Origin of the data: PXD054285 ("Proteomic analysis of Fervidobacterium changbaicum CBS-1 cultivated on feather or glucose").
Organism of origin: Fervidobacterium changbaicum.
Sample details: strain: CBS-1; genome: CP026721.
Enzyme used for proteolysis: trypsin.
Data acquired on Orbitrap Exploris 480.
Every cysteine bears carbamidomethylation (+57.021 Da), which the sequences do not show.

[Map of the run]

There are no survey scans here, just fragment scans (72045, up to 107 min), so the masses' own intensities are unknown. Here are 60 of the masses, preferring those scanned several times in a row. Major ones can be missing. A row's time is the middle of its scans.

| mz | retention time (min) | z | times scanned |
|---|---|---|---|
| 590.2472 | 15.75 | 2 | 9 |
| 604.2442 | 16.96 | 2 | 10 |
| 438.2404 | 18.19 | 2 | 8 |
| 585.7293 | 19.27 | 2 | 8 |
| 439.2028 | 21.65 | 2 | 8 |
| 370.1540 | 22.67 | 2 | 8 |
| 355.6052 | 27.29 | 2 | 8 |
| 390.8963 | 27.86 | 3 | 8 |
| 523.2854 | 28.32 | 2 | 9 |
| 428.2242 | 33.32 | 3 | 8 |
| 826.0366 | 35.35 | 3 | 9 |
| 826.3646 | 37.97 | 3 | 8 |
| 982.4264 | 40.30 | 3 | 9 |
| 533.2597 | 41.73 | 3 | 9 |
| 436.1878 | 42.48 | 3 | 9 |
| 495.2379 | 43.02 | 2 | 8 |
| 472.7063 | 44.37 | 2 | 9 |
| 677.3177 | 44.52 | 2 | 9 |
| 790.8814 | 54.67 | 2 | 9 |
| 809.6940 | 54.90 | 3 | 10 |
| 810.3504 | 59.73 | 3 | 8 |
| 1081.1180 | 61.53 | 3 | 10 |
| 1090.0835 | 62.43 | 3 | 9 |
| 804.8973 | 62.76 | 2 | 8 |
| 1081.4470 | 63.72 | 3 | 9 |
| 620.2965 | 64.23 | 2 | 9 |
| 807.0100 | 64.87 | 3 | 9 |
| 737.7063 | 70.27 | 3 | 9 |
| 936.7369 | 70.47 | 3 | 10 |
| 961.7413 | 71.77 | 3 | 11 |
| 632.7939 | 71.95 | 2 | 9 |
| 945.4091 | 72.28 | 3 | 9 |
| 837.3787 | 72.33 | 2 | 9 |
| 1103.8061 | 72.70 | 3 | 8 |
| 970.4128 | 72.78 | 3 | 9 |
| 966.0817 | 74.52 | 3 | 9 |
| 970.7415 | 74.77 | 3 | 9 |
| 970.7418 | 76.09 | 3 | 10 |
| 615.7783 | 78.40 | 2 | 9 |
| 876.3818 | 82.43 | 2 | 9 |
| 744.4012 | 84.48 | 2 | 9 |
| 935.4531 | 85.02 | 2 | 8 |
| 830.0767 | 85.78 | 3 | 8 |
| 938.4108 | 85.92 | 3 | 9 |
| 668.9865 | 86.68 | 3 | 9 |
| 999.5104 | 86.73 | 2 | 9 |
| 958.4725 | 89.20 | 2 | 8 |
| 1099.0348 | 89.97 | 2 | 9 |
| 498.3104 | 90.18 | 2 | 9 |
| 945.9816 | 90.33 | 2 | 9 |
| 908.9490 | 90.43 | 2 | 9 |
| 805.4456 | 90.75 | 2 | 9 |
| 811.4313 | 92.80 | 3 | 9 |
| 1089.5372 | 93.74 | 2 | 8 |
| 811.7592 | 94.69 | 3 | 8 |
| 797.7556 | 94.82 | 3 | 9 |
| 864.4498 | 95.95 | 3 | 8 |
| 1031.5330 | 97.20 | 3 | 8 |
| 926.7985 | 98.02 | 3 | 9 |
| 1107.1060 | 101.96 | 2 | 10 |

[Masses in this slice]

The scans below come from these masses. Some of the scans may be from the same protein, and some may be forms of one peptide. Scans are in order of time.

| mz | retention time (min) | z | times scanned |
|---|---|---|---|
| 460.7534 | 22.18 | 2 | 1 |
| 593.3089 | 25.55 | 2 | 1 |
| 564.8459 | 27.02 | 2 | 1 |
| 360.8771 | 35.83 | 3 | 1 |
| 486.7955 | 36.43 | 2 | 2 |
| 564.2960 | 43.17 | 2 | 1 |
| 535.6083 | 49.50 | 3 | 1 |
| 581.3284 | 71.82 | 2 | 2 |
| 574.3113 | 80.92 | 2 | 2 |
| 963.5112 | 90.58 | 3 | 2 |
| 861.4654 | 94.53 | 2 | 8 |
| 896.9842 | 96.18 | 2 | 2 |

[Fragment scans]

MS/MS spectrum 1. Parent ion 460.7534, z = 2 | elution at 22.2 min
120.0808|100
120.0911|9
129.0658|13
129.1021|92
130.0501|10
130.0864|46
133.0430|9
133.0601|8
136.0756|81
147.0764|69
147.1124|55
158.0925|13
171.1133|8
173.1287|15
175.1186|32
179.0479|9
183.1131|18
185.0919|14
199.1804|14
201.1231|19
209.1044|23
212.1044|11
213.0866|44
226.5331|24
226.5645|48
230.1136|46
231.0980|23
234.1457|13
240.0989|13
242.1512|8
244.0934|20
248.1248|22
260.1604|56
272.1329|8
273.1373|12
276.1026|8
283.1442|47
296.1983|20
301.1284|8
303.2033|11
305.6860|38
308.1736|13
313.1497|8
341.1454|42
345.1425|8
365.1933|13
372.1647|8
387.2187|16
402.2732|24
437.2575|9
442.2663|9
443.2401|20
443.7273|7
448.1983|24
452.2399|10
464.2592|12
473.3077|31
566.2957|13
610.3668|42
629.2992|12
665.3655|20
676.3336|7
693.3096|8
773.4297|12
Ions assigned: 147.1124 = y1 +K; 303.2033 = y3 +GV; 402.2732 = y4 +V; 473.3077 = y5 +A; 610.3668 = y6 +H; 305.6860 = y6²⁺; 773.4297 = y7 +Y; 387.2187 = y7²⁺; 448.1983 = b3 +FYH; 129.1021 = y1-H2O; 130.0864 = y1-NH3; 283.1442 = a2; 452.2399 = prec-NH3²⁺; 308.1736 = int HAV; 365.1933 = int HAVG; 372.1647 = int YHA; 120.0808 = Imm-F; 136.0756 = Imm-Y
Peptide: FYHAVGVK [high, 99%]
Protein: 6-phosphofructokinase (CBS1_06305, A0ABX5QSJ9)

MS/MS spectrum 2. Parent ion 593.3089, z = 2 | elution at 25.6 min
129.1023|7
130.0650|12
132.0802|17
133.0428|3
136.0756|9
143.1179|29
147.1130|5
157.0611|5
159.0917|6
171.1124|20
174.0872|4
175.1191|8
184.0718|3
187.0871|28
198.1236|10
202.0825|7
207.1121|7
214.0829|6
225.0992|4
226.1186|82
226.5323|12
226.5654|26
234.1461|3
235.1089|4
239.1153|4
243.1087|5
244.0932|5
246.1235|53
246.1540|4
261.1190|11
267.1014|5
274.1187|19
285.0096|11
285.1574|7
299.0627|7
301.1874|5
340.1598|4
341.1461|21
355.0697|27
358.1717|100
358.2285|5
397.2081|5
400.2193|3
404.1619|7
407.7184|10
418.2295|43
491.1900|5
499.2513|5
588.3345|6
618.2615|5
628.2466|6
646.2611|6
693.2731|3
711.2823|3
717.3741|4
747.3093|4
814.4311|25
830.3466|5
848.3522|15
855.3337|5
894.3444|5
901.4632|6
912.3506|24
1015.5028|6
Ions assigned: 147.1130 = y1 +K; 234.1461 = y2 +S; 418.2295 = y4 +PS; 588.3345 = y6 +GI; 717.3741 = y7 +E; 814.4311 = y8 +P; 407.7184 = y8²⁺; 901.4632 = y9 +S; 1015.5028 = y10 +N; 171.1124 = b2 +AV; 285.1574 = b3 +N; 129.1023 = y1-H2O; 400.2193 = y4-H2O; 499.2513 = y10-H2O²⁺; 143.1179 = a2; 397.2081 = int PEGI
Peptide: AVNSPEGIPSSK [high, 99%]
Protein: Alanine--glyoxylate aminotransferase family protein (CBS1_01050, A0ABX5QQ07)

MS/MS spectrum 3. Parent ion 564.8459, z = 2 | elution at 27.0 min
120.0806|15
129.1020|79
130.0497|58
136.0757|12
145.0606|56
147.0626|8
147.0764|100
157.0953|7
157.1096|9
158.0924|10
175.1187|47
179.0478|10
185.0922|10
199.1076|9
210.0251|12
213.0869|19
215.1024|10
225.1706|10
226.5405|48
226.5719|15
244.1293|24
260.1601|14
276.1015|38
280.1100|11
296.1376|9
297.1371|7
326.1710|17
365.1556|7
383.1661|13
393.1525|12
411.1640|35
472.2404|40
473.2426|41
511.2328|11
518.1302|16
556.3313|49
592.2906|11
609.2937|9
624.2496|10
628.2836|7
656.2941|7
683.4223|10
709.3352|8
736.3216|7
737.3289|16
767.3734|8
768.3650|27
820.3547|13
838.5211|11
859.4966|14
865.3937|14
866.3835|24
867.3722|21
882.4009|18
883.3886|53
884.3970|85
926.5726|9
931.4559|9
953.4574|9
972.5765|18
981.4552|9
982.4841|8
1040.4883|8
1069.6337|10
Ions assigned: 175.1187 = y1 +R; 859.4966 = y8; 972.5765 = y9 +I; 683.4223 = b6; 157.1096 = y1-H2O; 158.0924 = y1-NH3; 556.3313 = prec-NH3²⁺
Peptide: RIIATQLSAR [medium, 75%]
Protein: 6-phosphofructokinase (CBS1_06305, A0ABX5QSJ9), if the peptide is right

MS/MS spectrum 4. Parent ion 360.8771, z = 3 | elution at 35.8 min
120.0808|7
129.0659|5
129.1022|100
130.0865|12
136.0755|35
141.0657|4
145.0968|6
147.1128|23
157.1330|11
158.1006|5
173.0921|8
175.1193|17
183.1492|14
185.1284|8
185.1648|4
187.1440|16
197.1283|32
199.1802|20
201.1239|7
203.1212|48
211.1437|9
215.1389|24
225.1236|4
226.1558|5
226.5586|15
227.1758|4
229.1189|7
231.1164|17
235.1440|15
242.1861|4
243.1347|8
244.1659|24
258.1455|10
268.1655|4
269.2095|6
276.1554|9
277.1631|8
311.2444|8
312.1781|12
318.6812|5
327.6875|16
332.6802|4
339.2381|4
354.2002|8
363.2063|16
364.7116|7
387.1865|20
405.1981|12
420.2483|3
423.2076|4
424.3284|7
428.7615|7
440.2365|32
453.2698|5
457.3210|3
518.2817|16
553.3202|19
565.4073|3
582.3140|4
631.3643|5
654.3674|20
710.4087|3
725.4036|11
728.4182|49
Ions assigned: 175.1193 = y1 +R; 312.1781 = y2 +H; 440.2365 = y3 +Q; 553.3202 = y4 +I; 277.1631 = y4²⁺; 654.3674 = y5 +T; 327.6875 = y5²⁺; 725.4036 = y6 +A; 363.2063 = y6²⁺; 243.1347 = b2 +EL; 423.2076 = y3-NH3; 318.6812 = y5-H2O²⁺; 354.2002 = y6-H2O²⁺; 225.1236 = b2-H2O; 215.1389 = a2
Peptide: ELLATIQHR [high, 99%]
Protein: 6-phosphofructokinase (CBS1_06305, A0ABX5QSJ9)

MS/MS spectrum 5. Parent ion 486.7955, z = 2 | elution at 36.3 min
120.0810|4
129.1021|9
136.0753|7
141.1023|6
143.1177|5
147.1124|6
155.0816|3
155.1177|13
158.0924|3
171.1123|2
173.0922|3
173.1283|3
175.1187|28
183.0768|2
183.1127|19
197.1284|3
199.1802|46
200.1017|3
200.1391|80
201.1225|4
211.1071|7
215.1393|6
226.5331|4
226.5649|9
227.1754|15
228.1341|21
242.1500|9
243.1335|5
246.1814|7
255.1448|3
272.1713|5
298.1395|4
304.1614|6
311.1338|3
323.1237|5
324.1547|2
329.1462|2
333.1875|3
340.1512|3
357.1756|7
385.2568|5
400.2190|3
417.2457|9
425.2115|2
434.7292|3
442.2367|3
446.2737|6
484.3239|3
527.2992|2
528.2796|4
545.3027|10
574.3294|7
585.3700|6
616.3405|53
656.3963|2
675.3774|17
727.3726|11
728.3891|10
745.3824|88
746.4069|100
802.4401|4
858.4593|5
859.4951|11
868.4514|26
Ions assigned: 175.1187 = y1 +R; 333.1875 = y3 +SA; 446.2737 = y4 +L; 574.3294 = y5 +Q; 675.3774 = y6 +T; 746.4069 = y7 +A; 859.4951 = y8 +I; 227.1754 = b2 +II; 158.0924 = y1-NH3; 199.1802 = a2; 400.2190 = int QLSA
Peptide: IIATQLSAR [high, 99%]
Protein: 6-phosphofructokinase (CBS1_06305, A0ABX5QSJ9)
Likely co-fragmented peptide: KGQQLSTETVLPR (3+, m/z 486.28): 272.1713 = y2; 385.2568 = y3; 442.2367 = b4; 484.3239 = y4; 585.3700 = y5

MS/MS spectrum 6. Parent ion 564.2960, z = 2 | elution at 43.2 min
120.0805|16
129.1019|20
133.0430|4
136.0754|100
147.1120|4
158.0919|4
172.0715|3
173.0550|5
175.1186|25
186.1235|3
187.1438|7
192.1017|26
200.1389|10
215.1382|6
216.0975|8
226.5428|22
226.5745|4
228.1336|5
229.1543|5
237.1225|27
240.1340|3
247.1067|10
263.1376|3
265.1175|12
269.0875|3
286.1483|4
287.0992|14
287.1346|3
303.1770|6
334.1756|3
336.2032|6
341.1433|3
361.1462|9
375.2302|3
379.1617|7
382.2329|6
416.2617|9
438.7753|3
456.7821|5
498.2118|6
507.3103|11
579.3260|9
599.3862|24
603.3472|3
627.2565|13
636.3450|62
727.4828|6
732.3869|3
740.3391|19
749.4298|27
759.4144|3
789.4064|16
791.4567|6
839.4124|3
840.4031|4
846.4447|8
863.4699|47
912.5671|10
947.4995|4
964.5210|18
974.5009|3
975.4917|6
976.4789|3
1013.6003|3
Ions assigned: 175.1186 = y1 +R; 303.1770 = y2 +Q; 416.2617 = y3 +I; 579.3260 = y4 +Y; 636.3450 = y5 +G; 749.4298 = y6 +L; 863.4699 = y7 +N; 964.5210 = y8 +T; 265.1175 = b2 +YT; 379.1617 = b3 +N; 158.0919 = y1-NH3; 286.1483 = y2-NH3; 846.4447 = y7-NH3; 947.4995 = y8-NH3; 247.1067 = b2-H2O; 361.1462 = b3-H2O; 237.1225 = a2; 200.1389 = int NL-CO; 216.0975 = int TN; 228.1336 = int NL; 334.1756 = int LGY; 136.0754 = Imm-Y
Peptide: YTNLGYIQR [high, 99%]
Protein: 6-phosphofructokinase (CBS1_06305, A0ABX5QSJ9)
Likely co-fragmented peptide: DGNVLEYCR (2+, m/z 563.25): 173.0550 = b2; 287.0992 = b3; 498.2118 = y3; 627.2565 = y4; 740.3391 = y5; 839.4124 = y6

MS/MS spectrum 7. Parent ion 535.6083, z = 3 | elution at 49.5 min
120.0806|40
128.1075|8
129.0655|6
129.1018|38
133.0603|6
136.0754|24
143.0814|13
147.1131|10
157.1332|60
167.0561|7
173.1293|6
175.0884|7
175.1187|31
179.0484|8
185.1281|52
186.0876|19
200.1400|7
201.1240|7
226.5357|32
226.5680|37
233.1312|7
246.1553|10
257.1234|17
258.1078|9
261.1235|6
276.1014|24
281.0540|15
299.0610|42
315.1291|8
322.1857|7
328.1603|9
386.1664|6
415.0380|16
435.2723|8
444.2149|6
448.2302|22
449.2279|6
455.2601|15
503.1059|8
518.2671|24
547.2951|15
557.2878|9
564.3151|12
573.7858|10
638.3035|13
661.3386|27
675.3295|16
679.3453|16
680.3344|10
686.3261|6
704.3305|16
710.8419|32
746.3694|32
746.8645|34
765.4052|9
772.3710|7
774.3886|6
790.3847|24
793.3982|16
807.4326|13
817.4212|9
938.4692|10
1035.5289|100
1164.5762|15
Ions assigned: 175.1187 = y1 +R; 322.1857 = y2 +F; 435.2723 = y3 +I; 564.3151 = y4 +E; 679.3453 = y5 +D; 807.4326 = y6 +K; 938.4692 = y7 +M; 1035.5289 = y8 +P; 518.2671 = y8²⁺; 1164.5762 = y9 +E; 675.3295 = y11²⁺ +GQ; 710.8419 = y12²⁺ +A; 746.3694 = y13²⁺ +A; 185.1281 = b2 +IA; 547.2951 = y4-NH3; 661.3386 = y5-H2O; 573.7858 = y9-H2O²⁺; 638.3035 = y10-NH3²⁺; 157.1332 = a2; 129.0655 = int AG; 143.0814 = int AA; 186.0876 = int GQ; 257.1234 = int AGQ; 258.1078 = int QE; 315.1291 = int GQE; 328.1603 = int AAGQ; 386.1664 = int AGQE; 120.0806 = Imm-F; 746.8645 = y13²⁺ isotope
Peptide: IAAGQEPMKDEIFR [high, 99%]
Protein: Alanine--glyoxylate aminotransferase family protein (CBS1_01050, A0ABX5QQ07)

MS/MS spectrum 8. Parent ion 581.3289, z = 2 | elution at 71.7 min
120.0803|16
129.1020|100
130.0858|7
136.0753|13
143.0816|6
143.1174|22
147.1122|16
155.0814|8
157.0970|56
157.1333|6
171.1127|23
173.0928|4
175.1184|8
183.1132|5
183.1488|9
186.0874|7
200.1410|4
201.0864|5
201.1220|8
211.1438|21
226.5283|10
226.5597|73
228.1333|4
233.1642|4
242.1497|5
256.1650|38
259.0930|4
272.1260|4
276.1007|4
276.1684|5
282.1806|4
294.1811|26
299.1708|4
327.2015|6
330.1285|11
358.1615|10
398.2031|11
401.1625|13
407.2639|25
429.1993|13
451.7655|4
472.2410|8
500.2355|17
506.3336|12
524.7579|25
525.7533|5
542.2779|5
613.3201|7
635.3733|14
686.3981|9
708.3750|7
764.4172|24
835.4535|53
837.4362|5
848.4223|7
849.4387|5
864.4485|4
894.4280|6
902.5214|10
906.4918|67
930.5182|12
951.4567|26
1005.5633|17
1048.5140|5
Ions assigned: 147.1122 = y1 +K; 294.1811 = y2 +F; 407.2639 = y3 +L; 506.3336 = y4 +V; 635.3733 = y5 +E; 764.4172 = y6 +E; 835.4535 = y7 +A; 906.4918 = y8 +A; 1005.5633 = y9 +V; 157.0970 = b2 +GV; 256.1650 = b3 +V; 327.2015 = b4 +A; 130.0858 = y1-NH3; 276.1684 = y2-H2O; 129.1020 = a2; 143.0816 = int AA; 143.1174 = int VA-CO; 171.1127 = int VA; 173.0928 = int AE-CO; 201.0864 = int AE; 242.1497 = int VAA; 259.0930 = int EE; 272.1260 = int AAE; 330.1285 = int AEE; 358.1615 = int EEV; 401.1625 = int AAEE; 429.1993 = int AEEV; 120.0803 = Imm-F
Peptide: GVVAAEEVLFK [high, 99%]
Protein: Alanine--glyoxylate aminotransferase family protein (CBS1_01050, A0ABX5QQ07)

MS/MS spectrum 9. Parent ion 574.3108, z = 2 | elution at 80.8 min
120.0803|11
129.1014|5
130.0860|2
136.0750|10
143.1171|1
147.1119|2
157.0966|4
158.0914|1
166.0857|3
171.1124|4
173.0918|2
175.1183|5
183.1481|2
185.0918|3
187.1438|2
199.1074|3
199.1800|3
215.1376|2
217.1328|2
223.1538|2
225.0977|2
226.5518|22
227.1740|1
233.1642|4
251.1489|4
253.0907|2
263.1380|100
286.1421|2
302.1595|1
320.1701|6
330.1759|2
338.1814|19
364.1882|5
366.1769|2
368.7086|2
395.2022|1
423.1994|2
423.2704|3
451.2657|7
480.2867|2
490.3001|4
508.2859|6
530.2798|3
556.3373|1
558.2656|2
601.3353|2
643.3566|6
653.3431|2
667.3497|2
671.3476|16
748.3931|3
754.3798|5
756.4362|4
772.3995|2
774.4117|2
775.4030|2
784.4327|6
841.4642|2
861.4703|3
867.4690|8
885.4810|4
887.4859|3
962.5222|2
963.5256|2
Ions assigned: 166.0857 = y1 +F; 263.1380 = y2 +P; 364.1882 = y3 +T; 338.1814 = b3 +ISH; 451.2657 = b4 +L; 508.2859 = b5 +G; 671.3476 = b6 +Y; 784.4327 = b7 +L; 885.4810 = b8 +T; 320.1701 = b3-H2O; 653.3431 = b6-H2O; 867.4690 = b8-H2O; 423.2704 = a4; 643.3566 = a6; 756.4362 = a7; 143.1171 = int LG-CO; 171.1124 = int LG; 187.1438 = int LT-CO; 199.1074 = int TP; 215.1376 = int LT; 223.1538 = int HL-CO; 225.0977 = int SH; 251.1489 = int HL; 395.2022 = int SHLG; 120.0803 = Imm-F; 136.0750 = Imm-Y
Peptide: ISHLGYLTPF [high, 99%]
Protein: Alanine--glyoxylate aminotransferase family protein (CBS1_01050, A0ABX5QQ07)

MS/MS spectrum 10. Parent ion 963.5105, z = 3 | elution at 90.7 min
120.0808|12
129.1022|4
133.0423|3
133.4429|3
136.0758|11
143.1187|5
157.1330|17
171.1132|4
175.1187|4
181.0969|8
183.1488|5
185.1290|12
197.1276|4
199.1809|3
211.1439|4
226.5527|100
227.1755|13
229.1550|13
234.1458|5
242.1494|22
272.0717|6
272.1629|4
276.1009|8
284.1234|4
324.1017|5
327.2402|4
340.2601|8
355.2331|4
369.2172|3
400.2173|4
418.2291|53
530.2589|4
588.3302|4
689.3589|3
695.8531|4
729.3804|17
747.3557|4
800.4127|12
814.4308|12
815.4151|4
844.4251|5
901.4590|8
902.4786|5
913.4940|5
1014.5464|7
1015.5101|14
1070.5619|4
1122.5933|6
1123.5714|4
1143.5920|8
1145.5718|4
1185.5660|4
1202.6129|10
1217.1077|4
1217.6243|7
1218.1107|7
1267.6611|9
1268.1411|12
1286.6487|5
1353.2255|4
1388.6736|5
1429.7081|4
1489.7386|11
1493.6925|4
Relative to scan 2, the neutral mass is about 1702.91 Da heavier. Shared peaks include that scan's y2, y4, y6, y8, y9 and y10.
Ions assigned: 234.1458 = y2 +SK; 418.2291 = y4 +PS; 588.3302 = y6 +GI; 814.4308 = y8 +PE; 901.4590 = y9 +S; 1015.5101 = y10 +N; 1286.6487 = y13 +TAV; 1143.5920 = y22²⁺; 1217.1077 = y23²⁺ +F; 1267.6611 = y24²⁺ +T; 185.1290 = b2 +AL; 242.1494 = b3 +G; 355.2331 = b4 +L; 1122.5933 = b10; 695.8531 = b13²⁺ +PGN; 129.1022 = y1-H2O; 400.2173 = y4-H2O; 1202.6129 = b11-NH3; 157.1330 = a2; 327.2402 = a4; 284.1234 = int PEG; 120.0808 = Imm-F
Peptide: ALGLTFFSERPGNVLTAVNSPEGIPSSK [high, 99%]
Protein: Alanine--glyoxylate aminotransferase family protein (CBS1_01050, A0ABX5QQ07)

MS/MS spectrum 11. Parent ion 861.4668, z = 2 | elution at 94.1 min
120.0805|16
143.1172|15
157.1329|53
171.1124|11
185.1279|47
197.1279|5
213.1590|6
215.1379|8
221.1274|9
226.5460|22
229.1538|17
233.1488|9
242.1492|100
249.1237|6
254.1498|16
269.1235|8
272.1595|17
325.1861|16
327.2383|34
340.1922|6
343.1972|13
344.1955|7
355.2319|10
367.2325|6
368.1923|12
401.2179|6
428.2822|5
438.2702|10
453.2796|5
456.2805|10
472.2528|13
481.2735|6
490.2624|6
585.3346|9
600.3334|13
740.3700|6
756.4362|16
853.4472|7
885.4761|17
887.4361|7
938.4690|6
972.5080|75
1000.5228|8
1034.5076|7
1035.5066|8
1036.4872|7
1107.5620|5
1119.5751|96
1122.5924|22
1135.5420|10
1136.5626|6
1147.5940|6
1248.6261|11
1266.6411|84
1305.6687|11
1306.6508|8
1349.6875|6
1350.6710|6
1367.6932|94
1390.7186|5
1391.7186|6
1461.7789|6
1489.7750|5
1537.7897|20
Against scan 10, this peptide measures about 1166.59 Da lighter. The peaks in common include that scan's b2, b3, b4 and b10.
Ions assigned: 233.1488 = y2 +LT; 600.3334 = y6; 756.4362 = y7 +R; 885.4761 = y8 +E; 972.5080 = y9 +S; 1119.5751 = y10 +F; 1266.6411 = y11 +F; 1367.6932 = y12 +T; 1537.7897 = y14 +GL; 185.1279 = b2 +AL; 242.1492 = b3 +G; 355.2319 = b4 +L; 456.2805 = b5 +T; 1122.5924 = b10; 1390.7186 = b13 +PGN; 1489.7750 = b14 +V; 215.1379 = y2-H2O; 1248.6261 = y11-H2O; 1349.6875 = y12-H2O; 1350.6710 = y12-NH3; 438.2702 = b5-H2O; 585.3346 = b6-H2O; 157.1329 = a2; 327.2383 = a4; 428.2822 = a5; 1461.7789 = a14; 143.1172 = int LG-CO; 171.1124 = int LG; 213.1590 = int VL; 221.1274 = int TF-CO; 249.1237 = int TF; 254.1498 = int GLT-H2O; 269.1235 = int PGN; 272.1595 = int GLT; 368.1923 = int PGNV; 481.2735 = int PGNVL; 120.0805 = Imm-F; 1391.7186 = b13 isotope
Peptide: ALGLTFFSERPGNVLT [high, 99%]
Protein: Alanine--glyoxylate aminotransferase family protein (CBS1_01050, A0ABX5QQ07)

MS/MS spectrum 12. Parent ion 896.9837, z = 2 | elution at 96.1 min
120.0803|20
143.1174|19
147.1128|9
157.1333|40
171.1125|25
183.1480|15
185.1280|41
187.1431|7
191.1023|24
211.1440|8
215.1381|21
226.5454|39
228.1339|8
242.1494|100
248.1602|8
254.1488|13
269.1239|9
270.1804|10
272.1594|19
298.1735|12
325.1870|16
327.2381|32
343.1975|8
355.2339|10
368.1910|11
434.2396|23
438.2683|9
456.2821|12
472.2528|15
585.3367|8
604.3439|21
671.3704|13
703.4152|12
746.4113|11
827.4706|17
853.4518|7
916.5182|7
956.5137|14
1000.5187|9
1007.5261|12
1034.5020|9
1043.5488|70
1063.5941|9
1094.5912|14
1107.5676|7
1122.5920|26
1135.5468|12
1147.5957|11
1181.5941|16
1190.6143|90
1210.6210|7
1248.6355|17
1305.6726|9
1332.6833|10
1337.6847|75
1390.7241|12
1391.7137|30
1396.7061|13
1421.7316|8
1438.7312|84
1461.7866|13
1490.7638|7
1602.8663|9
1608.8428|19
Relative to scan 11, the neutral mass is about 71.03 Da heavier. The peaks in common include scan 11's b2, b3, b4, b5 and b10. Shifted by that mass: scan 11's y6 to 671.3704 (y7 here), y7 to 827.4706 (y8 here), y8 to 956.5137 (y9 here), y9 to 1043.5488 (y10 here), y10 to 1190.6143 (y11 here).
Ions assigned: 191.1023 = y2 +TA; 671.3704 = y7; 827.4706 = y8 +R; 956.5137 = y9 +E; 1043.5488 = y10 +S; 1190.6143 = y11 +F; 1337.6847 = y12 +F; 1438.7312 = y13 +T; 1608.8428 = y15 +GL; 185.1280 = b2 +AL; 242.1494 = b3 +G; 355.2339 = b4 +L; 456.2821 = b5 +T; 1122.5920 = b10; 1602.8663 = b15; 438.2683 = b5-H2O; 585.3367 = b6-H2O; 157.1333 = a2; 327.2381 = a4; 1094.5912 = a10; 143.1174 = int LG-CO; 171.1125 = int LG; 187.1431 = int LT-CO; 215.1381 = int LT; 254.1488 = int GLT-H2O; 269.1239 = int PGN; 272.1594 = int GLT; 368.1910 = int PGNV; 120.0803 = Imm-F
Peptide: ALGLTFFSERPGNVLTA [high, 99%]
Protein: Alanine--glyoxylate aminotransferase family protein (CBS1_01050, A0ABX5QQ07)

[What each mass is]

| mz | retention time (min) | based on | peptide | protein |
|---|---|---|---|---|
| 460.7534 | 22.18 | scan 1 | FYHAVGVK | 6-phosphofructokinase (A0ABX5QSJ9) |
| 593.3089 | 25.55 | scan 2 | AVNSPEGIPSSK | Alanine--glyoxylate aminotransferase family protein (A0ABX5QQ07) |
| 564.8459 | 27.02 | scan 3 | RIIATQLSAR (uncertain) | 6-phosphofructokinase (A0ABX5QSJ9), if the peptide is right |
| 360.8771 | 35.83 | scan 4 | ELLATIQHR | 6-phosphofructokinase (A0ABX5QSJ9) |
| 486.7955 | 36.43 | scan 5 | IIATQLSAR | 6-phosphofructokinase (A0ABX5QSJ9) |
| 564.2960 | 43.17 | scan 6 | YTNLGYIQR | 6-phosphofructokinase (A0ABX5QSJ9) |
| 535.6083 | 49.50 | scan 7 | IAAGQEPMKDEIFR | Alanine--glyoxylate aminotransferase family protein (A0ABX5QQ07) |
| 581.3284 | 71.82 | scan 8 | GVVAAEEVLFK | Alanine--glyoxylate aminotransferase family protein (A0ABX5QQ07) |
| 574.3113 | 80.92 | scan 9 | ISHLGYLTPF | Alanine--glyoxylate aminotransferase family protein (A0ABX5QQ07) |
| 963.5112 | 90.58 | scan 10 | ALGLTFFSERPGNVLTAVNSPEGIPSSK | Alanine--glyoxylate aminotransferase family protein (A0ABX5QQ07) |
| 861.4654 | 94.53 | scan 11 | ALGLTFFSERPGNVLT | Alanine--glyoxylate aminotransferase family protein (A0ABX5QQ07) |
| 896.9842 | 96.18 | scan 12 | ALGLTFFSERPGNVLTA | Alanine--glyoxylate aminotransferase family protein (A0ABX5QQ07) |

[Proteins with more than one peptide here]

- Scans 1, 4, 5 and 6: 4 peptides of 6-phosphofructokinase (CBS1_06305, A0ABX5QSJ9). These scans cover residues 199-207, 259-267, 277-285 and 295-302 of its 333 residues. Scan 3 may belong here too.
- Scans 2, 7, 8, 9, 10, 11 and 12: 7 peptides of Alanine--glyoxylate aminotransferase family protein (CBS1_01050, A0ABX5QQ07). These scans cover residues 278-305, 318-341 and 366-376 of its 380 residues.